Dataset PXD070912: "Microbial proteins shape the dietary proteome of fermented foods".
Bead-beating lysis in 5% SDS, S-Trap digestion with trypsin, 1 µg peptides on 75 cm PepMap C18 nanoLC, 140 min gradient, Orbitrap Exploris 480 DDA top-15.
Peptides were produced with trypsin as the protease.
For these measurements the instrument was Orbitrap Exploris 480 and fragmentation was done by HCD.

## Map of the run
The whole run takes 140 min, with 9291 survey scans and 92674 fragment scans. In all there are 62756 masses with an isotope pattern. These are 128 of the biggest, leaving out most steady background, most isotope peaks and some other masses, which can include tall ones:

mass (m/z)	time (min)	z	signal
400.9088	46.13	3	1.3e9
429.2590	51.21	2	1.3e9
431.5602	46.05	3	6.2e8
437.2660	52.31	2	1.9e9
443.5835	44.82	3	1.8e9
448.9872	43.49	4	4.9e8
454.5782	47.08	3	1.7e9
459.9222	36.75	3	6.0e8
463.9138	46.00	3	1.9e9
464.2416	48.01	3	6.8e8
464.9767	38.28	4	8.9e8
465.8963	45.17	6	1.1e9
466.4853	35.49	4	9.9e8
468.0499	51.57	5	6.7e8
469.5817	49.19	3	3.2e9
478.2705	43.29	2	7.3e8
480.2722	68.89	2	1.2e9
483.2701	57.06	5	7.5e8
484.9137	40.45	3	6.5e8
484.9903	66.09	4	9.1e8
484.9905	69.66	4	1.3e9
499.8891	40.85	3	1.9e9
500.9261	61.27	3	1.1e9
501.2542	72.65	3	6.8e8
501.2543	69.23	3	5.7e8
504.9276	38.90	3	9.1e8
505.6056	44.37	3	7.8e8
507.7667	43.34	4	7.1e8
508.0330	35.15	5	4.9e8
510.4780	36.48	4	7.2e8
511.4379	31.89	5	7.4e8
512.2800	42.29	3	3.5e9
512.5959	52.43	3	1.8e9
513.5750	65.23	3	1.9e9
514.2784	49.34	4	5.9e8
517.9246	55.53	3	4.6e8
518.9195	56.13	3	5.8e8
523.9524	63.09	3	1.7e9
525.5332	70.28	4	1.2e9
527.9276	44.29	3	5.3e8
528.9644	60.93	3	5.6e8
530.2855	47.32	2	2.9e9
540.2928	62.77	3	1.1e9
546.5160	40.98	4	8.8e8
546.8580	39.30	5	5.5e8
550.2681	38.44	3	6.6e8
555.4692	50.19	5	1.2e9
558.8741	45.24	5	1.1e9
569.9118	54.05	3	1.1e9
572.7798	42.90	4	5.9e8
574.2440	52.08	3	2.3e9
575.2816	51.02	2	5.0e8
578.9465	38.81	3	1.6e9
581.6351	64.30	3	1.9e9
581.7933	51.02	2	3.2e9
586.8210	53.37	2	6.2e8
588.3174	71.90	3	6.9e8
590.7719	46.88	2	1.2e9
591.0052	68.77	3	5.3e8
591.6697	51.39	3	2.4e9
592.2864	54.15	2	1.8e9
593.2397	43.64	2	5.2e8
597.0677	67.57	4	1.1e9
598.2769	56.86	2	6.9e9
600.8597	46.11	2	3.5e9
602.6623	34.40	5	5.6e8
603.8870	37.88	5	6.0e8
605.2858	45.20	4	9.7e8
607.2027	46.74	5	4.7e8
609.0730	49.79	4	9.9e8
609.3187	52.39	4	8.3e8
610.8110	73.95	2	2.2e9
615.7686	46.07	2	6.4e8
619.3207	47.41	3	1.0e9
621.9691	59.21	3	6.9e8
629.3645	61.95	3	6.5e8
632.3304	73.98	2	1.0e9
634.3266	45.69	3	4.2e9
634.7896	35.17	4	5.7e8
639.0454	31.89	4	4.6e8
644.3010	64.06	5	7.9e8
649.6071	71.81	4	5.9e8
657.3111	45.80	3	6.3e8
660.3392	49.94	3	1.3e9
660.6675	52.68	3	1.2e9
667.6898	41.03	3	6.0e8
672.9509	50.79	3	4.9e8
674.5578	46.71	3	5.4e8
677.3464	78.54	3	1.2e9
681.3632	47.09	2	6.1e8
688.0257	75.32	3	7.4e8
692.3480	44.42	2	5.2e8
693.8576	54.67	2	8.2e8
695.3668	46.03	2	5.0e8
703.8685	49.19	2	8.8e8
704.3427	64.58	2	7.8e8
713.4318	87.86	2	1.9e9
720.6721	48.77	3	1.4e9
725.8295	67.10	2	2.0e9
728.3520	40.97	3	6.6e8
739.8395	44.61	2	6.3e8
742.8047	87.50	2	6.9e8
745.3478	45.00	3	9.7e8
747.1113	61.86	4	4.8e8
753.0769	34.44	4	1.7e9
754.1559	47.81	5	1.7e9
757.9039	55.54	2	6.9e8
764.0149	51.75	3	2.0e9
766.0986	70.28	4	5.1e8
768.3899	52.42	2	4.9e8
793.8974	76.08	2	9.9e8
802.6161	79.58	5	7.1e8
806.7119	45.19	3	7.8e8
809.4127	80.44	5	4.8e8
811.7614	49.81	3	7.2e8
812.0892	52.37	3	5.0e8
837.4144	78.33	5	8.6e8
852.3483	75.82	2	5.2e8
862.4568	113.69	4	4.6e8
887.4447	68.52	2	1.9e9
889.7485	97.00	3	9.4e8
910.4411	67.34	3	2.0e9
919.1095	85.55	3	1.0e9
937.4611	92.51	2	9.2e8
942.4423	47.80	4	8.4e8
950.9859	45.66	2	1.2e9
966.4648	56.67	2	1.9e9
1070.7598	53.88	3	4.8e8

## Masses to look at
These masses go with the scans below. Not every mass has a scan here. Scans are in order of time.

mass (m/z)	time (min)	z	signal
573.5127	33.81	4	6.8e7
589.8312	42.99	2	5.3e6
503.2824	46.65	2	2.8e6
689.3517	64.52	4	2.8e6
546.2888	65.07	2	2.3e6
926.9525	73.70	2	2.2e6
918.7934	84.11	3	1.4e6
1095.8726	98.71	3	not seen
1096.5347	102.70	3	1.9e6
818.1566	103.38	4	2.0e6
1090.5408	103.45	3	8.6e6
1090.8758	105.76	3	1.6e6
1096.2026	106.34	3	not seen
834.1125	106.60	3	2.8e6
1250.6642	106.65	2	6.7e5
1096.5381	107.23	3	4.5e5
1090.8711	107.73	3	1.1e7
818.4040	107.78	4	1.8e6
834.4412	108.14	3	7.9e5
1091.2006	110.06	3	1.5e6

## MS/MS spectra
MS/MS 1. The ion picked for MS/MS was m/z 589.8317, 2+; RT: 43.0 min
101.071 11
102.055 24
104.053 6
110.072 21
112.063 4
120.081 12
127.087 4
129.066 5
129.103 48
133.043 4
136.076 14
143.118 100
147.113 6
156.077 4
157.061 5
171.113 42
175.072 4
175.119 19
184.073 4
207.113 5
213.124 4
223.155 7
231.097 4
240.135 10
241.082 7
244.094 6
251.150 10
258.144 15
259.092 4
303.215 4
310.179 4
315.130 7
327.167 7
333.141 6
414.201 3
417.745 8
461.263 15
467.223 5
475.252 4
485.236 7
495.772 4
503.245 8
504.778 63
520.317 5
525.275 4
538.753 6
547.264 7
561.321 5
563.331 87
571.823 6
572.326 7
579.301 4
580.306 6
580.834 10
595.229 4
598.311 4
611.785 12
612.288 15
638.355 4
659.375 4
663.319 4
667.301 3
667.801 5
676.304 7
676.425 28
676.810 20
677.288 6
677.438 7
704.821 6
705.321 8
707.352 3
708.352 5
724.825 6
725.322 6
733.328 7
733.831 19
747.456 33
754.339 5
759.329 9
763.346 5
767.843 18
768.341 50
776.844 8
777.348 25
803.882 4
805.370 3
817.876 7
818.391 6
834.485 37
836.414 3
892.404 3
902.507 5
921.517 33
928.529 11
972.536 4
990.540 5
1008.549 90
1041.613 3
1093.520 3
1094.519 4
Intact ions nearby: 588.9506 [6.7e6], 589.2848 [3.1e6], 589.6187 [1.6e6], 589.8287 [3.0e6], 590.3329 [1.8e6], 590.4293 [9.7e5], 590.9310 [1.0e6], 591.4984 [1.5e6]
Interpretation: GISSSALPYKR
Confidence in the match: 99%
Annotated peaks:
| m/z | ion |
|---|---|
| 175.119 | y(1) |
| 303.215 | y(2) |
| 563.331 | y(4) |
| 747.456 | y(6) |
| 834.485 | y(7) |
| 417.745 | y(7)²⁺ |
| 921.517 | y(8) |
| 461.263 | y(8)²⁺ |
| 1008.549 | y(9) |
| 504.778 | y(9)²⁺ |
| 561.321 | y(10)²⁺ |
| 171.113 | b(2) |
| 258.144 | b(3) |
| 503.245 | b(6) |
| 990.540 | y(9)-H2O |
| 495.772 | y(9)-H2O²⁺ |
| 240.135 | b(3)-H2O |
| 327.167 | b(4)-H2O |
| 414.201 | b(5)-H2O |
| 485.236 | b(6)-H2O |
| 143.118 | a(2) |
| 475.252 | a(6) |
| 157.061 | internal SS-H2O |
| 175.072 | internal SS |
| 333.141 | internal SSSA |
| 136.076 | Y immonium |

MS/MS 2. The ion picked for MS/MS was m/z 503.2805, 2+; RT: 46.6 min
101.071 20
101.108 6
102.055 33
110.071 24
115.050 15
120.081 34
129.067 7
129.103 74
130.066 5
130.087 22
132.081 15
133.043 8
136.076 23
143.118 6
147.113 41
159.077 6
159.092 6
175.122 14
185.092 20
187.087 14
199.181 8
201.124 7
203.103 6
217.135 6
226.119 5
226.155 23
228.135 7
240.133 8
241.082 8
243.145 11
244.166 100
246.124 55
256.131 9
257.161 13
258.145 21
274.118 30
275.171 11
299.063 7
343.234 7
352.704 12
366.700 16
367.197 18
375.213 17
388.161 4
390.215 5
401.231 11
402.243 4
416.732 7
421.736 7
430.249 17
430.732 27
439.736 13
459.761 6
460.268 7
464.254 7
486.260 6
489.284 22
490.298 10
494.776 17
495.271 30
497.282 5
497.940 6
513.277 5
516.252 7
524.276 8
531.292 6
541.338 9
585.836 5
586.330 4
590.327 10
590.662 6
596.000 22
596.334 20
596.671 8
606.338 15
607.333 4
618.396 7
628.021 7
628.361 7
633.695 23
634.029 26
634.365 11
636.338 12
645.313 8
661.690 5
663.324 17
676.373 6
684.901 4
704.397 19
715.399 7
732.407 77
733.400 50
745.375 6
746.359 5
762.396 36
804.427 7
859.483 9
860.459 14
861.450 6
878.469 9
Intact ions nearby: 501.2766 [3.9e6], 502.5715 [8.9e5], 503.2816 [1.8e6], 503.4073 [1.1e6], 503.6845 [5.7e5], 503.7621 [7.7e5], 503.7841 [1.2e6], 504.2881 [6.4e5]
Interpretation: SWNKFVPK
Confidence in the match: 99%
Annotated peaks:
| m/z | ion |
|---|---|
| 147.113 | y(1) |
| 244.166 | y(2) |
| 343.234 | y(3) |
| 490.298 | y(4) |
| 618.396 | y(5) |
| 459.761 | y(7)²⁺ |
| 274.118 | b(2) |
| 388.161 | b(3) |
| 516.252 | b(4) |
| 663.324 | b(5) |
| 762.396 | b(6) |
| 129.103 | y(1)-H2O |
| 130.087 | y(1)-NH3 |
| 226.155 | y(2)-H2O |
| 645.313 | b(5)-H2O |
| 745.375 | b(6)-NH3 |
| 246.124 | a(2) |
| 390.215 | internal NKF |
| 489.284 | internal NKFV |
| 101.108 | K immonium |
| 120.081 | F immonium |
| 159.092 | W immonium |

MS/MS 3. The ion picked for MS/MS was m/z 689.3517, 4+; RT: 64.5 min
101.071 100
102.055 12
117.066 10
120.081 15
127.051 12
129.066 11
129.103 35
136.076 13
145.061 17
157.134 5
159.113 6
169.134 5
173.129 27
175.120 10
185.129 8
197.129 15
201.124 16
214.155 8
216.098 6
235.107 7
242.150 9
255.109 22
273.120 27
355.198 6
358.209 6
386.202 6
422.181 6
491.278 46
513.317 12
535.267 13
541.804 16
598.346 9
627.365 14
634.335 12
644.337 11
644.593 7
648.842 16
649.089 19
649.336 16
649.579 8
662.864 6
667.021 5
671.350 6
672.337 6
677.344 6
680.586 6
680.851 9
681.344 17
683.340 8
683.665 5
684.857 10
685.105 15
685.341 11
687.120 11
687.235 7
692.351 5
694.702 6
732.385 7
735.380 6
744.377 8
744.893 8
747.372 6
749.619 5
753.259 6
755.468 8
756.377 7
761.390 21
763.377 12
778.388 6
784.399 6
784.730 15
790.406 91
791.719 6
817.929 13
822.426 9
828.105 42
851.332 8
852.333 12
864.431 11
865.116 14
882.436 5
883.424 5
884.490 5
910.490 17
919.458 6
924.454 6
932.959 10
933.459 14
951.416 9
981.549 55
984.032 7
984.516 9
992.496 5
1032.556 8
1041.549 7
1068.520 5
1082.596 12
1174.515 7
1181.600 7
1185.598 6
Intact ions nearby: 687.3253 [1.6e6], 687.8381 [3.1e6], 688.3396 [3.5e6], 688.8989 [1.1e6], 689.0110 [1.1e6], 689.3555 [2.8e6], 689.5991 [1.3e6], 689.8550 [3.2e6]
Interpretation: GSQISSNNFGKFYEITPEKNPQLR
Confidence in the match: 99%
Annotated peaks:
| m/z | ion |
|---|---|
| 175.120 | y(1) |
| 513.317 | y(4) |
| 627.365 | y(5) |
| 884.490 | y(7) |
| 981.549 | y(8) |
| 491.278 | y(8)²⁺ |
| 1082.596 | y(9) |
| 541.804 | y(9)²⁺ |
| 598.346 | y(10)²⁺ |
| 662.864 | y(11)²⁺ |
| 817.929 | y(13)²⁺ |
| 910.490 | y(15)²⁺ |
| 984.032 | y(16)²⁺ |
| 732.385 | y(18)³⁺ |
| 761.390 | y(19)³⁺ |
| 790.406 | y(20)³⁺ |
| 828.105 | y(21)³⁺ |
| 145.061 | b(2) |
| 273.120 | b(3) |
| 386.202 | b(4) |
| 735.380 | y(12)-H2O²⁺ |
| 127.051 | b(2)-H2O |
| 255.109 | b(3)-H2O |
| 117.066 | a(2) |
| 358.209 | a(4) |
| 684.857 | prec-H2O⁴⁺ |
| 685.105 | prec-NH3⁴⁺ |
| 214.155 | internal QI-CO |
| 216.098 | internal SQ |
| 242.150 | internal QI |
| 355.198 | internal PEK |
| 101.071 | Q immonium |
| 102.055 | E immonium |
| 120.081 | F immonium |
| 136.076 | Y immonium |
Probable second peptide in the scan: SLTADNKTLEGATEVIC(cam)SR/3 at m/z 689.01, with b(2) 201.124, y(3) 422.181, y(4) 535.267, y(5) 634.335, y(6) 763.377, y(7) 864.431

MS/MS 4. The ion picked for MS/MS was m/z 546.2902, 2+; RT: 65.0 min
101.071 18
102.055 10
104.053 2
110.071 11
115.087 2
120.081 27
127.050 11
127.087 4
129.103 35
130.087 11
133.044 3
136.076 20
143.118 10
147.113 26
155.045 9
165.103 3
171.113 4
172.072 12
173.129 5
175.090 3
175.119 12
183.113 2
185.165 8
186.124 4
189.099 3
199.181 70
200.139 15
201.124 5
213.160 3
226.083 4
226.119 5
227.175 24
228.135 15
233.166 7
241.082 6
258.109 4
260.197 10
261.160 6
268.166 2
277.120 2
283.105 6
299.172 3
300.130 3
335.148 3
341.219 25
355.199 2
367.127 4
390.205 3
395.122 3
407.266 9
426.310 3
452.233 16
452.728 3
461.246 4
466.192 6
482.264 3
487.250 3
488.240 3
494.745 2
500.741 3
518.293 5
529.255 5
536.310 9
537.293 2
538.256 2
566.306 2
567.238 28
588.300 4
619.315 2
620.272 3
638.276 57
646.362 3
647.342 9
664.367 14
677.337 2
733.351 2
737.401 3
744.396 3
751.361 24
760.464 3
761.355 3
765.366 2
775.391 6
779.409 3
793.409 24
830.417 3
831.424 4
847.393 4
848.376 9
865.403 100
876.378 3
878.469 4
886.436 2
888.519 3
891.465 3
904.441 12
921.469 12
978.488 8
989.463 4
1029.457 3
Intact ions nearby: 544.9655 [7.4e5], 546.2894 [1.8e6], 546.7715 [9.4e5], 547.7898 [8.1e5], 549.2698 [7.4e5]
Interpretation: LINLATMC(cam)R
Confidence in the match: 99%
Annotated peaks:
| m/z | ion |
|---|---|
| 175.119 | y(1) |
| 335.148 | y(2) |
| 466.192 | y(3) |
| 567.238 | y(4) |
| 638.276 | y(5) |
| 751.361 | y(6) |
| 865.403 | y(7) |
| 978.488 | y(8) |
| 227.175 | b(2) |
| 341.219 | b(3) |
| 620.272 | y(5)-H2O |
| 733.351 | y(6)-H2O |
| 847.393 | y(7)-H2O |
| 848.376 | y(7)-NH3 |
| 199.181 | a(2) |
| 200.139 | internal IN-CO |
| 228.135 | internal IN |
| 299.172 | internal NLA |
| 104.053 | M immonium |
| 133.044 | C(cam) immonium |

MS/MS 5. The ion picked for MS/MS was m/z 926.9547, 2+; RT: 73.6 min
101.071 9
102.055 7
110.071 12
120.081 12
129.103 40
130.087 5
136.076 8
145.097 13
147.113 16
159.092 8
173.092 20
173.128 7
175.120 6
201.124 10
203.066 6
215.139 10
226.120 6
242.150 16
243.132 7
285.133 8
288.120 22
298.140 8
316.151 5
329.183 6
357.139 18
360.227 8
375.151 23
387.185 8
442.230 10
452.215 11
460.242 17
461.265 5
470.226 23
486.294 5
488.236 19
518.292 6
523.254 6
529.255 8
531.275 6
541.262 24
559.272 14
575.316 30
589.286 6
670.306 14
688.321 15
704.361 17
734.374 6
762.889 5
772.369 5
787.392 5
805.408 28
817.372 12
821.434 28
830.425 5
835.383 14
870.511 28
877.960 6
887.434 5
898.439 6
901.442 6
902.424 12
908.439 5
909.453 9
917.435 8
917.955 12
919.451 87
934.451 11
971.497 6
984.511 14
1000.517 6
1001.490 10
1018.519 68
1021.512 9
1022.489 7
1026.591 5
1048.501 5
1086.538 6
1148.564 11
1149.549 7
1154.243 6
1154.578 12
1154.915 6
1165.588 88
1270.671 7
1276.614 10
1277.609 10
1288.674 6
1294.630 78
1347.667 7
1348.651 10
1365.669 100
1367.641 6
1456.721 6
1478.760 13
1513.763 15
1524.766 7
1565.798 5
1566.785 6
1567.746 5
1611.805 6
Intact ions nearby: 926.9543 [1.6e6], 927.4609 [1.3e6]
Interpretation: TADSLAEFVNTEGGTNVK
Confidence in the match: 99%
Annotated peaks:
| m/z | ion |
|---|---|
| 147.113 | y(1) |
| 360.227 | y(3) |
| 518.292 | y(5) |
| 575.316 | y(6) |
| 704.361 | y(7) |
| 805.408 | y(8) |
| 919.451 | y(9) |
| 1018.519 | y(10) |
| 1165.588 | y(11) |
| 1294.630 | y(12) |
| 1365.669 | y(13) |
| 1478.760 | y(14) |
| 1565.798 | y(15) |
| 173.092 | b(2) |
| 288.120 | b(3) |
| 375.151 | b(4) |
| 488.236 | b(5) |
| 559.272 | b(6) |
| 688.321 | b(7) |
| 835.383 | b(8) |
| 934.451 | b(9) |
| 1048.501 | b(10) |
| 1149.549 | b(11) |
| 129.103 | y(1)-H2O |
| 130.087 | y(1)-NH3 |
| 787.392 | y(8)-H2O |
| 901.442 | y(9)-H2O |
| 902.424 | y(9)-NH3 |
| 1000.517 | y(10)-H2O |
| 1001.490 | y(10)-NH3 |
| 1148.564 | y(11)-NH3 |
| 1276.614 | y(12)-H2O |
| 1277.609 | y(12)-NH3 |
| 1347.667 | y(13)-H2O |
| 1348.651 | y(13)-NH3 |
| 357.139 | b(4)-H2O |
| 470.226 | b(5)-H2O |
| 541.262 | b(6)-H2O |
| 670.306 | b(7)-H2O |
| 817.372 | b(8)-H2O |
| 145.097 | a(2) |
| 460.242 | a(5) |
| 531.275 | a(6) |
| 917.955 | prec-H2O²⁺ |
| 173.128 | internal SL-CO |
| 201.124 | internal SL |
| 203.066 | internal DS |
| 298.140 | internal DSL-H2O |
| 316.151 | internal DSL |
| 387.185 | internal ADSL |
| 102.055 | E immonium |
| 120.081 | F immonium |

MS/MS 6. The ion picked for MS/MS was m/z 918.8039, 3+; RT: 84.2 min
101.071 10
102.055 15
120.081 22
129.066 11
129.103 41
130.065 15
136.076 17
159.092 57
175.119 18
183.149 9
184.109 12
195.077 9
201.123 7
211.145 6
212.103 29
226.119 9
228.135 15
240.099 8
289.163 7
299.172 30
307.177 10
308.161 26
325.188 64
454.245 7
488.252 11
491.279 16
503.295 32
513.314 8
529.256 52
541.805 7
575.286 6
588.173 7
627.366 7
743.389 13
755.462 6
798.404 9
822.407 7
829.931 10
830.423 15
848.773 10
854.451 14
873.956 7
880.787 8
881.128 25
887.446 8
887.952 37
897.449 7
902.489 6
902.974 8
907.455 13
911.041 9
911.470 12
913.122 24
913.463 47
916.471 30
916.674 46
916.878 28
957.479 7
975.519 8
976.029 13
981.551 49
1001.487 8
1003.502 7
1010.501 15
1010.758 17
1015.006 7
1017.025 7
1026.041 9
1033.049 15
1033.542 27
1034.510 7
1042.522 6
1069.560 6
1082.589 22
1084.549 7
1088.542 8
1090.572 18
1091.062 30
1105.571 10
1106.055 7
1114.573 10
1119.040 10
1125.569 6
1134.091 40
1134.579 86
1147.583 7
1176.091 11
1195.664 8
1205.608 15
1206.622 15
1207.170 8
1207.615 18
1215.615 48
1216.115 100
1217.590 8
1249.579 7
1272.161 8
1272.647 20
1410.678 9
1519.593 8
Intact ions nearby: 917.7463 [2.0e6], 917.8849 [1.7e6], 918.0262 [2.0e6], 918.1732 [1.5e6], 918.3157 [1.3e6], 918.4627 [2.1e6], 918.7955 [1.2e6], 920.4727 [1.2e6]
Interpretation: NPIYSNNFGKFFEITPEKNPQLR as its M+1 isotope
Confidence in the match: 90%
Annotated peaks:
| m/z | ion |
|---|---|
| 175.119 | y(1) |
| 513.314 | y(4) |
| 627.366 | y(5) |
| 755.462 | y(6) |
| 981.551 | y(8) |
| 491.279 | y(8)²⁺ |
| 1082.589 | y(9) |
| 541.805 | y(9)²⁺ |
| 1195.664 | y(10) |
| 902.489 | y(15)²⁺ |
| 976.029 | y(16)²⁺ |
| 1033.049 | y(17)²⁺ |
| 212.103 | b(2) |
| 325.188 | b(3) |
| 488.252 | b(4) |
| 575.286 | b(5) |
| 1206.622 | y(20)-NH3²⁺ |
| 195.077 | b(2)-NH3 |
| 307.177 | b(3)-H2O |
| 308.161 | b(3)-NH3 |
| 184.109 | a(2) |
| 101.071 | Q immonium |
| 102.055 | E immonium |
| 120.081 | F immonium |
| 136.076 | Y immonium |
| 1033.542 | y(17)²⁺ 13C |

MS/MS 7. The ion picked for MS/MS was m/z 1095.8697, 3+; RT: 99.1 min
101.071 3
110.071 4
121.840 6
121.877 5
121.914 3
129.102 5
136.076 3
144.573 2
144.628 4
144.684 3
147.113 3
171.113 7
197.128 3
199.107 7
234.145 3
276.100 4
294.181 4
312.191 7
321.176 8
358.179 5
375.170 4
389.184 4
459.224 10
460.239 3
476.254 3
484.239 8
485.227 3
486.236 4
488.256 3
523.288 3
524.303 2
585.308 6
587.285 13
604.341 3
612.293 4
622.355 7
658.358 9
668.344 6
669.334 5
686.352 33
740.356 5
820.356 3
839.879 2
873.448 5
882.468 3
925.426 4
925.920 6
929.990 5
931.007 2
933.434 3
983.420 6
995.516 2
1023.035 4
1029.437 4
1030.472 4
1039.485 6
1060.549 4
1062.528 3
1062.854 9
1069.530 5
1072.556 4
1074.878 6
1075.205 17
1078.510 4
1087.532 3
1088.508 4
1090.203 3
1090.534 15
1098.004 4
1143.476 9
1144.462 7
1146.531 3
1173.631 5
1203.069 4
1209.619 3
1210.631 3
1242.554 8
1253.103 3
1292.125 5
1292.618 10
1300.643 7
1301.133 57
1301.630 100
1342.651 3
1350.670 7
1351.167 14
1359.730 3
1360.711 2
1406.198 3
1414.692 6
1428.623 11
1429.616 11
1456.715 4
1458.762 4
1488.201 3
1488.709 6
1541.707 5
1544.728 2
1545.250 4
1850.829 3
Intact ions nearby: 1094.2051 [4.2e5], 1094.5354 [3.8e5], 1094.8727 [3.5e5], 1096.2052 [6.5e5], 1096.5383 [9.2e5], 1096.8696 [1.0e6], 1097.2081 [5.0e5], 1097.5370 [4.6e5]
Interpretation: TPLM(ox)QVPVLVDLNGNHLWVNC(cam)EQQYSSK
Confidence in the match: 99%
Annotated peaks:
| m/z | ion |
|---|---|
| 147.113 | y(1) |
| 234.145 | y(2) |
| 321.176 | y(3) |
| 484.239 | y(4) |
| 612.293 | y(5) |
| 740.356 | y(6) |
| 1029.437 | y(8) |
| 1143.476 | y(9) |
| 1242.554 | y(10) |
| 1428.623 | y(11) |
| 1541.707 | y(12) |
| 839.879 | y(13)²⁺ |
| 925.426 | y(15)²⁺ |
| 1300.643 | y(22)²⁺ |
| 199.107 | b(2) |
| 312.191 | b(3) |
| 459.224 | b(4) |
| 587.285 | b(5) |
| 686.352 | b(6) |
| 882.468 | b(8) |
| 129.102 | y(1)-H2O |
| 1030.472 | y(17)-NH3²⁺ |
| 1292.125 | y(22)-NH3²⁺ |
| 294.181 | b(3)-H2O |
| 523.288 | b(5)-CH4SO |
| 622.355 | b(6)-CH4SO |
| 668.344 | b(6)-H2O |
| 669.334 | b(6)-NH3 |
| 171.113 | a(2) |
| 658.358 | a(6) |
| 1090.203 | prec-NH3³⁺ |
| 358.179 | internal PLM(ox) |
| 375.170 | internal M(ox)QV |
| 389.184 | internal LM(ox)Q |
| 486.236 | internal PLM(ox)Q |
| 488.256 | internal LM(ox)QV |
| 524.303 | internal PVLVD |
| 585.308 | internal PLM(ox)QV |
| 101.071 | Q immonium |
| 110.071 | H immonium |
| 136.076 | Y immonium |
| 925.920 | y(15)²⁺ 13C |
| 1292.618 | y(22)-NH3²⁺ 13C |
| 1429.616 | y(11) 13C |

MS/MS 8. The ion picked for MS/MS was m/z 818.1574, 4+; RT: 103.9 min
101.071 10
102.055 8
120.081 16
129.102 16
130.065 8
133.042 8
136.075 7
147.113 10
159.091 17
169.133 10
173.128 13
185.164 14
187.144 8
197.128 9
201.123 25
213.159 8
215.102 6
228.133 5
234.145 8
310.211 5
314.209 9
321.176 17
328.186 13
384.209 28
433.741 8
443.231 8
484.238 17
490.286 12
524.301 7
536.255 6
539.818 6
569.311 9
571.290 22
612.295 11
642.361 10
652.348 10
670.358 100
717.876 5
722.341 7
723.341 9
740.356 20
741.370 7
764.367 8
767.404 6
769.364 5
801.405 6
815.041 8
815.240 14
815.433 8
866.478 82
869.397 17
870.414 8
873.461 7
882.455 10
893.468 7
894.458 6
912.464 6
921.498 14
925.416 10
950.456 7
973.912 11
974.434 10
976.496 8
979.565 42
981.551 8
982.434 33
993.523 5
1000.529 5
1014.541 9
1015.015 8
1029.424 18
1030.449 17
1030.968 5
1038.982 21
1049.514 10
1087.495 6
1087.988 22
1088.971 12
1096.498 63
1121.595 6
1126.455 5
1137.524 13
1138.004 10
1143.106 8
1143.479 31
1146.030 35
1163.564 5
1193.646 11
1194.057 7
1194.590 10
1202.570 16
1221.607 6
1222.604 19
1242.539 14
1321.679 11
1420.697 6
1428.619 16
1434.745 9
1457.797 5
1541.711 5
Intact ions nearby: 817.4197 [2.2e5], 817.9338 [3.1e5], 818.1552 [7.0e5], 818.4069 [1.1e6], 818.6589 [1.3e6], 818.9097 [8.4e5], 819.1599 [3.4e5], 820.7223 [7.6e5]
Against scan 7, this peptide measures about 15.99 Da lighter. Shared peaks include scan 7's y(5), y(6), y(8), y(9), y(10), y(11), y(12) and y(15)²⁺. Moved by the same mass: that scan's b(4) to 443.231, b(5) to 571.290, b(6) to 670.358, b(8) to 866.478.
Interpretation: TPLMQVPVLVDLNGNHLWVNC(cam)EQQYSSK
Confidence in the match: 95%
Also possible: PTLMQVPVLVDLNGNHLWVNC(cam)EQQYSSK (confidence 5%)
These differ by one swap of neighbours.
Annotated peaks, assuming the first:
| m/z | ion |
|---|---|
| 147.113 | y(1) |
| 234.145 | y(2) |
| 321.176 | y(3) |
| 484.238 | y(4) |
| 612.295 | y(5) |
| 740.356 | y(6) |
| 869.397 | y(7) |
| 1029.424 | y(8) |
| 1143.479 | y(9) |
| 1242.539 | y(10) |
| 1428.619 | y(11) |
| 1541.711 | y(12) |
| 925.416 | y(15)²⁺ |
| 982.434 | y(16)²⁺ |
| 1038.982 | y(17)²⁺ |
| 1096.498 | y(18)²⁺ |
| 1146.030 | y(19)²⁺ |
| 1202.570 | y(20)²⁺ |
| 443.231 | b(4) |
| 571.290 | b(5) |
| 670.358 | b(6) |
| 767.404 | b(7) |
| 866.478 | b(8) |
| 979.565 | b(9) |
| 1193.646 | b(11) |
| 921.498 | b(17)²⁺ |
| 1014.541 | b(18)²⁺ |
| 129.102 | y(1)-H2O |
| 722.341 | y(6)-H2O |
| 1126.455 | y(9)-NH3 |
| 973.912 | y(16)-NH3²⁺ |
| 1087.495 | y(18)-H2O²⁺ |
| 1087.988 | y(18)-NH3²⁺ |
| 1137.524 | y(19)-NH3²⁺ |
| 1194.057 | y(20)-NH3²⁺ |
| 652.348 | b(6)-H2O |
| 642.361 | a(6) |
| 169.133 | internal VP-CO |
| 185.164 | internal VL-CO |
| 197.128 | internal VP |
| 213.159 | internal VL |
| 215.102 | internal VD |
| 228.133 | internal QV |
| 310.211 | internal PVL |
| 328.186 | internal LVD |
| 569.311 | internal PLMQV |
| 101.071 | Q immonium |
| 102.055 | E immonium |
| 133.042 | C(cam) immonium |
| 136.075 | Y immonium |
| 159.091 | W immonium |

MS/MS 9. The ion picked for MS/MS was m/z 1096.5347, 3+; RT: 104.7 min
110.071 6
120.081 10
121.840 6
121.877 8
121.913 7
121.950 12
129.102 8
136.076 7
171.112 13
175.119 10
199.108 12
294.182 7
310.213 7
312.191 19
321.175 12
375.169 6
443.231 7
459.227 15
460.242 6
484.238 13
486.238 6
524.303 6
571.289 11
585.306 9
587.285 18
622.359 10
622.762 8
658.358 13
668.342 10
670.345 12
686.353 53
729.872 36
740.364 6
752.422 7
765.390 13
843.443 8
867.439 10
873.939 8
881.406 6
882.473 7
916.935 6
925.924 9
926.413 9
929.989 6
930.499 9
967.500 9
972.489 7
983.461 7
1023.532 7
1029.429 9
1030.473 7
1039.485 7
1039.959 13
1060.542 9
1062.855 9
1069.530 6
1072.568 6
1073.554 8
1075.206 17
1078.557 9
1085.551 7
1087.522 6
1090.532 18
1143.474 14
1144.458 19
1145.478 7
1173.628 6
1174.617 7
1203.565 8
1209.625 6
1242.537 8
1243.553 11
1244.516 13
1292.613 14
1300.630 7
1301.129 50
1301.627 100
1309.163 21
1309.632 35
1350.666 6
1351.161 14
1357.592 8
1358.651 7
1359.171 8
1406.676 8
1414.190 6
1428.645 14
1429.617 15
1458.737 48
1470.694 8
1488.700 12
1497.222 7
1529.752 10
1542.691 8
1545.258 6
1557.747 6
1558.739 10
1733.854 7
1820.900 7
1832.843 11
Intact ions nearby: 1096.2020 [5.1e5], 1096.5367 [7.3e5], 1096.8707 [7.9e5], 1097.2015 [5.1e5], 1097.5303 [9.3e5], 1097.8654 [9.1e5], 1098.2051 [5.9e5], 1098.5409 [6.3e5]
Against scan 7, the neutral mass is about 1.99 Da heavier. Shared peaks include that scan's b(4), b(5), b(6), b(8), y(3), y(4), y(6) and y(8). Moved by the same mass, divided by the ion's charge: that scan's y(22)²⁺ to 1301.627.
Interpretation: TPLM(ox)QVPVLVDLN(deam)GNHLWVN(deam)C(cam)EQQYSSK
Confidence in the match: 70%
Also possible: TPLM(ox)QVPVLVDLNGN(deam)HLWVN(deam)C(cam)EQQYSSK (confidence 15%)
Too few site-determining ions to place the modification firmly.
Annotated peaks, assuming the first:
| m/z | ion |
|---|---|
| 321.175 | y(3) |
| 484.238 | y(4) |
| 740.364 | y(6) |
| 1029.429 | y(8) |
| 1144.458 | y(9) |
| 1429.617 | y(11) |
| 1542.691 | y(12) |
| 925.924 | y(15)²⁺ |
| 1039.959 | y(17)²⁺ |
| 1203.565 | y(20)²⁺ |
| 1301.627 | y(22)²⁺ |
| 1351.161 | y(23)²⁺ |
| 1488.700 | y(25)²⁺ |
| 1545.258 | y(26)²⁺ |
| 199.108 | b(2) |
| 312.191 | b(3) |
| 459.227 | b(4) |
| 587.285 | b(5) |
| 686.353 | b(6) |
| 882.473 | b(8) |
| 929.989 | b(17)²⁺ |
| 1072.568 | b(19)²⁺ |
| 129.102 | y(1)-H2O |
| 1292.613 | y(22)-H2O²⁺ |
| 1406.676 | y(24)-NH3²⁺ |
| 294.182 | b(3)-H2O |
| 622.359 | b(6)-CH4SO |
| 668.342 | b(6)-H2O |
| 765.390 | b(7)-H2O |
| 171.112 | a(2) |
| 658.358 | a(6) |
| 1090.532 | prec-H2O³⁺ |
| 310.213 | internal PVL |
| 375.169 | internal M(ox)QV |
| 486.238 | internal PLM(ox)Q |
| 585.306 | internal PLM(ox)QV |
| 110.071 | H immonium |
| 136.076 | Y immonium |

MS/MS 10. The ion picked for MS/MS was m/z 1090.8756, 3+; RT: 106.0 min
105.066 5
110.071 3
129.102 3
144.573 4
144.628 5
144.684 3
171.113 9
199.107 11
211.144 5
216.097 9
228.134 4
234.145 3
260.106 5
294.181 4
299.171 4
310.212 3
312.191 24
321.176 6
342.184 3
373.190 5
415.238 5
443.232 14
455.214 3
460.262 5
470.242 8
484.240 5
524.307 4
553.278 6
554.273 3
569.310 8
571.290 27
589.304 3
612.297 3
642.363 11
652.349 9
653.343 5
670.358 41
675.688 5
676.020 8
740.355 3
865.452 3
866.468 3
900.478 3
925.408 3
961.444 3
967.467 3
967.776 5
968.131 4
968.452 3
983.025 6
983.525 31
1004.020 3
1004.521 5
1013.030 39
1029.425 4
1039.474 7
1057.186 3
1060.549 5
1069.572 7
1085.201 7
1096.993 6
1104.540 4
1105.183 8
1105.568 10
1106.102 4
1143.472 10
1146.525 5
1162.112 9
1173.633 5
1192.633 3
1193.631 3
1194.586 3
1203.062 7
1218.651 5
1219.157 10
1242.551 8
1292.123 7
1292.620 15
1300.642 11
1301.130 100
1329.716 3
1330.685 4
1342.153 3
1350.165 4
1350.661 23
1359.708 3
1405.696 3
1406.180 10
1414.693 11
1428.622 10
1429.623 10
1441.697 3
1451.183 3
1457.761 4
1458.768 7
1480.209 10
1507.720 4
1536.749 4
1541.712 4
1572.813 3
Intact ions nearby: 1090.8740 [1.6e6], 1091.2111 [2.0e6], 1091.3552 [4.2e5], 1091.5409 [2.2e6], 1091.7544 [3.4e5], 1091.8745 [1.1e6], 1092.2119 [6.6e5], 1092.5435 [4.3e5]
Relative to scan 8, the neutral mass is about 1.00 Da heavier. Shared peaks include scan 8's y(5), y(6), y(8), y(9), y(10), y(11), y(12) and y(15)²⁺. Moved by the same mass, divided by the ion's charge: scan 8's y(17)²⁺ to 1039.474, y(18)²⁺ to 1096.993, y(19)²⁺ to 1146.525, y(20)²⁺ to 1203.062.
Interpretation: TPLMQVPVLVDLN(deam)GNHLWVNC(cam)EQQYSSK
Confidence in the match: 90%
Also possible: TPLMQVPVLVDLNGN(deam)HLWVNC(cam)EQQYSSK (confidence 5%)
Too few site-determining ions to place the modification firmly.
Annotated peaks, assuming the first:
| m/z | ion |
|---|---|
| 234.145 | y(2) |
| 321.176 | y(3) |
| 484.240 | y(4) |
| 612.297 | y(5) |
| 740.355 | y(6) |
| 1029.425 | y(8) |
| 1143.472 | y(9) |
| 1242.551 | y(10) |
| 1428.622 | y(11) |
| 1541.712 | y(12) |
| 925.408 | y(15)²⁺ |
| 1039.474 | y(17)²⁺ |
| 1096.993 | y(18)²⁺ |
| 1146.525 | y(19)²⁺ |
| 1203.062 | y(20)²⁺ |
| 1301.130 | y(22)²⁺ |
| 1350.661 | y(23)²⁺ |
| 1414.693 | y(24)²⁺ |
| 1480.209 | y(25)²⁺ |
| 1536.749 | y(26)²⁺ |
| 1057.186 | y(27)³⁺ |
| 199.107 | b(2) |
| 312.191 | b(3) |
| 443.232 | b(4) |
| 571.290 | b(5) |
| 670.358 | b(6) |
| 866.468 | b(8) |
| 865.452 | b(16)²⁺ |
| 129.102 | y(1)-H2O |
| 1292.123 | y(22)-H2O²⁺ |
| 1292.620 | y(22)-NH3²⁺ |
| 1342.153 | y(23)-NH3²⁺ |
| 1405.696 | y(24)-H2O²⁺ |
| 1406.180 | y(24)-NH3²⁺ |
| 294.181 | b(3)-H2O |
| 553.278 | b(5)-H2O |
| 652.349 | b(6)-H2O |
| 171.113 | a(2) |
| 415.238 | a(4) |
| 642.363 | a(6) |
| 1085.201 | prec-NH3³⁺ |
| 211.144 | internal PL |
| 228.134 | internal QV |
| 260.106 | internal MQ |
| 310.212 | internal PVL |
| 342.184 | internal PLM |
| 373.190 | internal LMQ |
| 470.242 | internal PLMQ |
| 524.307 | internal PVLVD |
| 569.310 | internal PLMQV |
| 110.071 | H immonium |
| 1429.623 | y(11) 13C |

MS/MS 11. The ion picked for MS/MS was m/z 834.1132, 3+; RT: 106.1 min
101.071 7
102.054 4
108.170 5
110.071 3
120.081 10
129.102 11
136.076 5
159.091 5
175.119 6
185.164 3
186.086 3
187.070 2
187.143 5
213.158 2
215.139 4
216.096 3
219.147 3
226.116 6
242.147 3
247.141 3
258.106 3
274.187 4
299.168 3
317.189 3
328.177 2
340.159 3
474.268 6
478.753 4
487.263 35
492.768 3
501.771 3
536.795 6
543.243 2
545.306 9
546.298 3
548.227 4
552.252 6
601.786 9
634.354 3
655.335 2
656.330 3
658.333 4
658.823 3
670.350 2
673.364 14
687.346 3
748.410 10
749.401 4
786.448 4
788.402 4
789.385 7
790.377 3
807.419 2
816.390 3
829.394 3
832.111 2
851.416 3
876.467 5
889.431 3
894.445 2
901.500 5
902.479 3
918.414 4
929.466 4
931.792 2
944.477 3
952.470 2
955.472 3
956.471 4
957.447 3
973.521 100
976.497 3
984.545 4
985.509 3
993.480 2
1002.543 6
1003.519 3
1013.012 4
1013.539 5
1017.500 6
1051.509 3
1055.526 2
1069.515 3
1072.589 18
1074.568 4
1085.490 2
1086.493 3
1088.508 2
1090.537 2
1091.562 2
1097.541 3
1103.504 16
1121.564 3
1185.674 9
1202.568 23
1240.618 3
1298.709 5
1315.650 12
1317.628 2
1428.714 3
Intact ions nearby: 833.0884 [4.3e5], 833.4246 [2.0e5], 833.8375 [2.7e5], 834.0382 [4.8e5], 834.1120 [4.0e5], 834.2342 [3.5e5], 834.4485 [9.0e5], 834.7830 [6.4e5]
Interpretation: VFDGELQEGQVLIVPQNFAVAAR
Confidence in the match: 99%
Annotated peaks:
| m/z | ion |
|---|---|
| 175.119 | y(1) |
| 317.189 | y(3) |
| 748.410 | y(7) |
| 876.467 | y(8) |
| 973.521 | y(9) |
| 487.263 | y(9)²⁺ |
| 1072.589 | y(10) |
| 536.795 | y(10)²⁺ |
| 1185.674 | y(11) |
| 247.141 | b(2) |
| 548.227 | b(5) |
| 789.385 | b(7) |
| 918.414 | b(8) |
| 1103.504 | b(10) |
| 1202.568 | b(11) |
| 1315.650 | b(12) |
| 478.753 | y(9)-NH3²⁺ |
| 1085.490 | b(10)-H2O |
| 219.147 | a(2) |
| 185.164 | internal VL-CO |
| 186.086 | internal GQ |
| 187.070 | internal GE |
| 213.158 | internal VL |
| 226.116 | internal PQ |
| 258.106 | internal QE |
| 340.159 | internal PQN |
| 101.071 | Q immonium |
| 102.054 | E immonium |
| 120.081 | F immonium |
| 1086.493 | b(10)-H2O 13C |

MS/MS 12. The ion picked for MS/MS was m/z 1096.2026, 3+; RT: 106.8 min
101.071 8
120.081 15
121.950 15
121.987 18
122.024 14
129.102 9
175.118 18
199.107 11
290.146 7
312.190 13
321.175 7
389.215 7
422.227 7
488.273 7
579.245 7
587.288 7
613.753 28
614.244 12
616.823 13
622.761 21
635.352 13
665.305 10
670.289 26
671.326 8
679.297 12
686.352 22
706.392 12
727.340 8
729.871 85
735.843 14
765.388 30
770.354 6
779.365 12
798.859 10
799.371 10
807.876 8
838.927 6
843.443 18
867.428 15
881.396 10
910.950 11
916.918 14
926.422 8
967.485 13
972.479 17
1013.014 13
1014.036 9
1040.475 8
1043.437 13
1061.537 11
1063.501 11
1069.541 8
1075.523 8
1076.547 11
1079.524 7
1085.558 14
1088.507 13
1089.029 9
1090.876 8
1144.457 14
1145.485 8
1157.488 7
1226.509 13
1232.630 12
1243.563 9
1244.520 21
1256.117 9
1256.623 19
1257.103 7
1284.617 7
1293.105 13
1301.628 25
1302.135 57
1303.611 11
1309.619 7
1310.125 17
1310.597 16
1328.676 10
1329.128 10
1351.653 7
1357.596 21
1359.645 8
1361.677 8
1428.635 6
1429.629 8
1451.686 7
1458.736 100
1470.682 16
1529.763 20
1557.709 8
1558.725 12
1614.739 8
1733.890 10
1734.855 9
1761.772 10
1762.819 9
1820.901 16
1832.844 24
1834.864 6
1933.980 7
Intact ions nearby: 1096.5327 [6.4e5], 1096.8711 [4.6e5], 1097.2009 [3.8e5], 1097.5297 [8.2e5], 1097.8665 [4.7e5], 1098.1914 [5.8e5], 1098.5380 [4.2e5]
Interpretation: TPLM(ox)QVPVLVDLNGNHLWVN(deam)C(cam)EQQYSSK
Confidence in the match: 20%
Also possible: TPLM(ox)QVPVLVDLNGNHLWVNC(cam)EQ(deam)QYSSK (confidence 10%); TPLM(ox)QVPVLVDLNGNHLWVNC(cam)EQQ(deam)YSSK (confidence 10%); TPLM(ox)QVPVLVDLN(deam)GNHLWVNC(cam)EQQYSSK (confidence 5%)
Too few site-determining ions to place the modification firmly.
Annotated peaks, assuming the first:
| m/z | ion |
|---|---|
| 321.175 | y(3) |
| 1144.457 | y(9) |
| 199.107 | b(2) |
| 312.190 | b(3) |
| 587.288 | b(5) |
| 686.352 | b(6) |
| 129.102 | y(1)-H2O |
| 1226.509 | y(10)-NH3 |
| 613.753 | y(10)-NH3²⁺ |
| 916.918 | y(15)-H2O²⁺ |
| 765.388 | b(7)-H2O |
| 1014.036 | b(18)-NH3²⁺ |
| 1329.128 | b(23)-H2O²⁺ |
| 101.071 | Q immonium |

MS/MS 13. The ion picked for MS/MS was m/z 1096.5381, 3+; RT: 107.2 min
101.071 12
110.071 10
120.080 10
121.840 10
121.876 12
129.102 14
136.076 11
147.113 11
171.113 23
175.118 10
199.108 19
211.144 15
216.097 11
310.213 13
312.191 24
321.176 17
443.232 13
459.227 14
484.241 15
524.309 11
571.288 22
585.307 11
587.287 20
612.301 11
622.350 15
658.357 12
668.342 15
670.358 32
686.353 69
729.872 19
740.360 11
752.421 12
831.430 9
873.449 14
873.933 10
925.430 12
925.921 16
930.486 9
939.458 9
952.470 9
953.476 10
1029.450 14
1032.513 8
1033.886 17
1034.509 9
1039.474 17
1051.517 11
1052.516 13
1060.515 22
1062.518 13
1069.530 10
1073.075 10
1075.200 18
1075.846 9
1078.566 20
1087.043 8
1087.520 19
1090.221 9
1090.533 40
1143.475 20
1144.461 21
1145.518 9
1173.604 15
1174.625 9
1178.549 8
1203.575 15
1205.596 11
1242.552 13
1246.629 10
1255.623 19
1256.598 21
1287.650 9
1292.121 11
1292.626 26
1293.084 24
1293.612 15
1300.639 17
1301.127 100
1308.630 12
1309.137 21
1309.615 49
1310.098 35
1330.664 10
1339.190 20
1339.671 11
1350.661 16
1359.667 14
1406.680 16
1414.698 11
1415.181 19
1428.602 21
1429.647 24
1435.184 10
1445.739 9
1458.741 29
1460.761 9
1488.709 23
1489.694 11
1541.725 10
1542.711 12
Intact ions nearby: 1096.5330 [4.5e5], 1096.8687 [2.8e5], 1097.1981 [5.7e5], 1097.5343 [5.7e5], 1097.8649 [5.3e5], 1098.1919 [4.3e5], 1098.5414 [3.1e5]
Interpretation: TPLM(ox)QVPVLVDLN(deam)GNHLWVNC(cam)EQQYSSK as its M+1 isotope
Confidence in the match: 80%
Also possible: TPLM(ox)QVPVLVDLNGN(deam)HLWVNC(cam)EQQYSSK as its M+1 isotope (confidence 10%)
Annotated peaks, assuming the first:
| m/z | ion |
|---|---|
| 147.113 | y(1) |
| 321.176 | y(3) |
| 484.241 | y(4) |
| 612.301 | y(5) |
| 740.360 | y(6) |
| 1143.475 | y(9) |
| 1242.552 | y(10) |
| 1428.602 | y(11) |
| 1541.725 | y(12) |
| 925.430 | y(15)²⁺ |
| 1039.474 | y(17)²⁺ |
| 1301.127 | y(22)²⁺ |
| 1350.661 | y(23)²⁺ |
| 1414.698 | y(24)²⁺ |
| 1062.518 | y(27)³⁺ |
| 199.108 | b(2) |
| 312.191 | b(3) |
| 459.227 | b(4) |
| 587.287 | b(5) |
| 686.353 | b(6) |
| 873.449 | b(16)²⁺ |
| 129.102 | y(1)-H2O |
| 1292.121 | y(22)-H2O²⁺ |
| 1292.626 | y(22)-NH3²⁺ |
| 668.342 | b(6)-H2O |
| 171.113 | a(2) |
| 658.357 | a(6) |
| 1090.533 | prec-NH3³⁺ |
| 310.213 | internal PVL |
| 524.309 | internal PVLVD |
| 585.307 | internal PLM(ox)QV |
| 101.071 | Q immonium |
| 110.071 | H immonium |
| 136.076 | Y immonium |

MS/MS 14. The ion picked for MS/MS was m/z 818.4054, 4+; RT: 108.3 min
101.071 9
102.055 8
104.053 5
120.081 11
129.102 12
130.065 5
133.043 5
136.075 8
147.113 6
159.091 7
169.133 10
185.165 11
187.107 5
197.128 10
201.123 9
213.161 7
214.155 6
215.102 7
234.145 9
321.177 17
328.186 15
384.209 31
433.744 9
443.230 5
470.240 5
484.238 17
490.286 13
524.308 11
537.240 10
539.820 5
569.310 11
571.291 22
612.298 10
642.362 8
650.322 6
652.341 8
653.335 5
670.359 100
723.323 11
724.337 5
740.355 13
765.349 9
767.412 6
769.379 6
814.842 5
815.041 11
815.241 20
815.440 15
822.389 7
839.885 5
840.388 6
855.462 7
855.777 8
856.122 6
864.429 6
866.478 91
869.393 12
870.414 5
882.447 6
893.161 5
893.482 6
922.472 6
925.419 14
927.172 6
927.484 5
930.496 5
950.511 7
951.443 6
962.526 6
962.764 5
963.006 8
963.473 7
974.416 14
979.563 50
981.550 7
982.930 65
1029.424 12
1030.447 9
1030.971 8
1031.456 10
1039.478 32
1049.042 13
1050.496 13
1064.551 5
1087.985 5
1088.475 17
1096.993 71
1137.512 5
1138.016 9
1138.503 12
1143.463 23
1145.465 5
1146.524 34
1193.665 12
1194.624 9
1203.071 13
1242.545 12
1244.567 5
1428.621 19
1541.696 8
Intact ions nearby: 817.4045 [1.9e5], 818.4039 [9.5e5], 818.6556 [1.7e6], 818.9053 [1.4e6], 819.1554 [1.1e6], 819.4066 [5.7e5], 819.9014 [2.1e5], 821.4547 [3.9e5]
Same neutral mass as scan 10, in a different charge state, but 2 min later. The peaks in common include that scan's y(10), y(11), y(12), y(15)²⁺, y(17)²⁺, y(18)²⁺, y(19)²⁺ and y(20)²⁺.
Interpretation: TPLMQVPVLVDLN(deam)GNHLWVNC(cam)EQQYSSK
Confidence in the match: 90%
Also possible: PTLMQVPVLVDLN(deam)GNHLWVNC(cam)EQQYSSK (confidence 5%)
These differ by one swap of neighbours.
Annotated peaks, assuming the first:
| m/z | ion |
|---|---|
| 147.113 | y(1) |
| 234.145 | y(2) |
| 321.177 | y(3) |
| 484.238 | y(4) |
| 612.298 | y(5) |
| 740.355 | y(6) |
| 869.393 | y(7) |
| 1029.424 | y(8) |
| 1143.463 | y(9) |
| 1242.545 | y(10) |
| 1428.621 | y(11) |
| 1541.696 | y(12) |
| 839.885 | y(13)²⁺ |
| 925.419 | y(15)²⁺ |
| 982.930 | y(16)²⁺ |
| 1039.478 | y(17)²⁺ |
| 1096.993 | y(18)²⁺ |
| 1146.524 | y(19)²⁺ |
| 1203.071 | y(20)²⁺ |
| 443.230 | b(4) |
| 571.291 | b(5) |
| 670.359 | b(6) |
| 767.412 | b(7) |
| 866.478 | b(8) |
| 979.563 | b(9) |
| 1193.665 | b(11) |
| 1064.551 | b(19)²⁺ |
| 129.102 | y(1)-H2O |
| 723.323 | y(6)-NH3 |
| 974.416 | y(16)-NH3²⁺ |
| 1030.971 | y(17)-NH3²⁺ |
| 1087.985 | y(18)-H2O²⁺ |
| 1088.475 | y(18)-NH3²⁺ |
| 1137.512 | y(19)-H2O²⁺ |
| 1138.016 | y(19)-NH3²⁺ |
| 652.341 | b(6)-H2O |
| 653.335 | b(6)-NH3 |
| 962.526 | b(9)-NH3 |
| 642.362 | a(6) |
| 169.133 | internal VP-CO |
| 185.165 | internal VL-CO |
| 187.107 | internal VD-CO |
| 197.128 | internal VP |
| 213.161 | internal VL |
| 215.102 | internal VD |
| 328.186 | internal LVD |
| 470.240 | internal PLMQ |
| 524.308 | internal PVLVD |
| 569.310 | internal PLMQV |
| 101.071 | Q immonium |
| 102.055 | E immonium |
| 104.053 | M immonium |
| 133.043 | C(cam) immonium |
| 136.075 | Y immonium |
| 159.091 | W immonium |
| 840.388 | y(13)²⁺ 13C |

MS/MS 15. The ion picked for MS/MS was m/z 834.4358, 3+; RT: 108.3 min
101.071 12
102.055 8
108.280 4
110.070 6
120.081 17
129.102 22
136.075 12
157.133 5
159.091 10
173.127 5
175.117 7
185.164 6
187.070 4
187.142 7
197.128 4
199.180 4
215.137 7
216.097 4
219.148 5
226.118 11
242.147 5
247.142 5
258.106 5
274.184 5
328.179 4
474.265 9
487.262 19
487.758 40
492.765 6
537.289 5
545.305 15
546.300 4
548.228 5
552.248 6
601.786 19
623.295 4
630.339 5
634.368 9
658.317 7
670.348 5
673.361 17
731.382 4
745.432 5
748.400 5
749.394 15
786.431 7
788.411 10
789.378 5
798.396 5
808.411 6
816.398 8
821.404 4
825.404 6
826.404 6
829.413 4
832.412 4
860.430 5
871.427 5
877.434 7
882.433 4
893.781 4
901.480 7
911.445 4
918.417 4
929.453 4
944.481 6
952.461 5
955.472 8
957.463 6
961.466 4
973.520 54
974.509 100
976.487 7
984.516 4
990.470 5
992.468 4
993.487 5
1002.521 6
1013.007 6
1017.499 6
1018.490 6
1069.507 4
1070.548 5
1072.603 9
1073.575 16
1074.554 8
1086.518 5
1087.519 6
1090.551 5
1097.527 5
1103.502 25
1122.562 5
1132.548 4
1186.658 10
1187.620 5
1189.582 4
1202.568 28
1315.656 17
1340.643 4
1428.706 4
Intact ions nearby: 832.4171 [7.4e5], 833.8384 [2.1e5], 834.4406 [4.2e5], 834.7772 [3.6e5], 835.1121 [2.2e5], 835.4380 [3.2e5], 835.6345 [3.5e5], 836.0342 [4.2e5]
Compared with scan 11, the neutral mass is about 0.97 Da heavier. Shared peaks include scan 11's b(2), b(7), b(8), b(10), b(11), b(12) and y(1). Shifted by that mass, divided by the ion's charge: that scan's y(7) to 749.394, y(9) to 974.509, y(9)²⁺ to 487.758, y(10) to 1073.575, y(10)²⁺ to 537.289.
Interpretation: VFDGELQEGQVLIVPQN(deam)FAVAAR
Confidence in the match: 95%
Annotated peaks:
| m/z | ion |
|---|---|
| 175.117 | y(1) |
| 634.368 | y(6) |
| 749.394 | y(7) |
| 974.509 | y(9) |
| 487.758 | y(9)²⁺ |
| 1073.575 | y(10) |
| 537.289 | y(10)²⁺ |
| 1186.658 | y(11) |
| 247.142 | b(2) |
| 789.378 | b(7) |
| 918.417 | b(8) |
| 1103.502 | b(10) |
| 1202.568 | b(11) |
| 1315.656 | b(12) |
| 860.430 | y(8)-NH3 |
| 219.148 | a(2) |
| 658.317 | internal PQN(deam)FAV |
| 101.071 | Q immonium |
| 102.055 | E immonium |
| 120.081 | F immonium |

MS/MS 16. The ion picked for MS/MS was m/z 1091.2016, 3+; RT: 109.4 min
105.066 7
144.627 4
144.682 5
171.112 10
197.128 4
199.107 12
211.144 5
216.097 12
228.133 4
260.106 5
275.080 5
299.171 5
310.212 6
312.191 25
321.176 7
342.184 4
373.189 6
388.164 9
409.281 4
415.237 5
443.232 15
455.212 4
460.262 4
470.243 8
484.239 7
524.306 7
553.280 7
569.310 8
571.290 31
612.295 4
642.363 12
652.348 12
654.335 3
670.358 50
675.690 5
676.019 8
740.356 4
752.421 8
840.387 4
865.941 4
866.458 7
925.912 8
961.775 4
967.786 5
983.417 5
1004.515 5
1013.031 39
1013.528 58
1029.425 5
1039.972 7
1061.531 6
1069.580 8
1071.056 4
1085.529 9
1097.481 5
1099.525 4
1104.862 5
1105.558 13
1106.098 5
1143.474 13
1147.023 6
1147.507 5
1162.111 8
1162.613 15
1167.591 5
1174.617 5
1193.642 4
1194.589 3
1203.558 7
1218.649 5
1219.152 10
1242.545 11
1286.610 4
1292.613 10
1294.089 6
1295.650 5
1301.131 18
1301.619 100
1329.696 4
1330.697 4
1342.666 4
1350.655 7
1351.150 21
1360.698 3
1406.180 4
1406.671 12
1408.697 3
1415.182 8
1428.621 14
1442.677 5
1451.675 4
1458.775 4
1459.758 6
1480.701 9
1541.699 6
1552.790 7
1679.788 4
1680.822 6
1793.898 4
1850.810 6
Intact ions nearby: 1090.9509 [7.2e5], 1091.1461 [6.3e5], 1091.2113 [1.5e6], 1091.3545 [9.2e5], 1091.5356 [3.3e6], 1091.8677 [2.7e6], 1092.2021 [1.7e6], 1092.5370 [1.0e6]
Compared with scan 10, the neutral mass is about 0.98 Da heavier. The peaks in common include that scan's y(4), y(5), y(6), y(8), y(9), y(10), y(11) and y(12). Shifted by that mass, divided by the ion's charge: that scan's b(16)²⁺ to 865.941, y(15)²⁺ to 925.912, y(17)²⁺ to 1039.972, y(18)²⁺ to 1097.481, y(19)²⁺ to 1147.023.
Interpretation: TPLMQVPVLVDLN(deam)GN(deam)HLWVNC(cam)EQQYSSK
Confidence in the match: 99%
Annotated peaks:
| m/z | ion |
|---|---|
| 321.176 | y(3) |
| 484.239 | y(4) |
| 612.295 | y(5) |
| 740.356 | y(6) |
| 1029.425 | y(8) |
| 1143.474 | y(9) |
| 1242.545 | y(10) |
| 1428.621 | y(11) |
| 1541.699 | y(12) |
| 1850.810 | y(15) |
| 925.912 | y(15)²⁺ |
| 983.417 | y(16)²⁺ |
| 1039.972 | y(17)²⁺ |
| 1097.481 | y(18)²⁺ |
| 1147.023 | y(19)²⁺ |
| 1203.558 | y(20)²⁺ |
| 1301.619 | y(22)²⁺ |
| 1351.150 | y(23)²⁺ |
| 1415.182 | y(24)²⁺ |
| 1480.701 | y(25)²⁺ |
| 199.107 | b(2) |
| 312.191 | b(3) |
| 443.232 | b(4) |
| 571.290 | b(5) |
| 670.358 | b(6) |
| 1193.642 | b(11) |
| 865.941 | b(16)²⁺ |
| 1292.613 | y(22)-H2O²⁺ |
| 1406.180 | y(24)-H2O²⁺ |
| 1406.671 | y(24)-NH3²⁺ |
| 553.280 | b(5)-H2O |
| 652.348 | b(6)-H2O |
| 171.112 | a(2) |
| 415.237 | a(4) |
| 642.363 | a(6) |
| 1085.529 | prec-NH3³⁺ |
| 197.128 | internal VP |
| 211.144 | internal PL |
| 228.133 | internal QV |
| 260.106 | internal MQ |
| 275.080 | internal NC(cam) |
| 310.212 | internal PVL |
| 342.184 | internal PLM |
| 373.189 | internal LMQ |
| 409.281 | internal VPVL |
| 470.243 | internal PLMQ |
| 524.306 | internal PVLVD |
| 569.310 | internal PLMQV |

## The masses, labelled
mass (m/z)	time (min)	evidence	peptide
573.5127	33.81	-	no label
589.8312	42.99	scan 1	GISSSALPYKR
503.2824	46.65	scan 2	SWNKFVPK
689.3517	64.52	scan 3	GSQISSNNFGKFYEITPEKNPQLR
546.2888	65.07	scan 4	LINLATMC(cam)R
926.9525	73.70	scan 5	TADSLAEFVNTEGGTNVK
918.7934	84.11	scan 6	NPIYSNNFGKFFEITPEKNPQLR as its M+1 isotope
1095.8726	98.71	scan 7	TPLM(ox)QVPVLVDLNGNHLWVNC(cam)EQQYSSK
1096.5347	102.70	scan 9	TPLM(ox)QVPVLVDLN(deam)GNHLWVN(deam)C(cam)EQQYSSK (uncertain)
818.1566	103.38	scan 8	TPLMQVPVLVDLNGNHLWVNC(cam)EQQYSSK
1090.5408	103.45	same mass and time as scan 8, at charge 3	TPLMQVPVLVDLNGNHLWVNC(cam)EQQYSSK
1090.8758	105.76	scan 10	TPLMQVPVLVDLN(deam)GNHLWVNC(cam)EQQYSSK (site uncertain)
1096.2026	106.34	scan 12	TPLM(ox)QVPVLVDLNGNHLWVN(deam)C(cam)EQQYSSK (only a guess)
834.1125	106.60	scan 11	VFDGELQEGQVLIVPQNFAVAAR
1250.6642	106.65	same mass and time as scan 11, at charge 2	VFDGELQEGQVLIVPQNFAVAAR
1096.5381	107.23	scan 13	TPLM(ox)QVPVLVDLN(deam)GNHLWVNC(cam)EQQYSSK as its M+1 isotope (uncertain)
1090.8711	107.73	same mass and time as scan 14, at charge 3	TPLMQVPVLVDLN(deam)GNHLWVNC(cam)EQQYSSK
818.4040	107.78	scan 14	TPLMQVPVLVDLN(deam)GNHLWVNC(cam)EQQYSSK
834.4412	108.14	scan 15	VFDGELQEGQVLIVPQN(deam)FAVAAR
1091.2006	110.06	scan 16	TPLMQVPVLVDLN(deam)GN(deam)HLWVNC(cam)EQQYSSK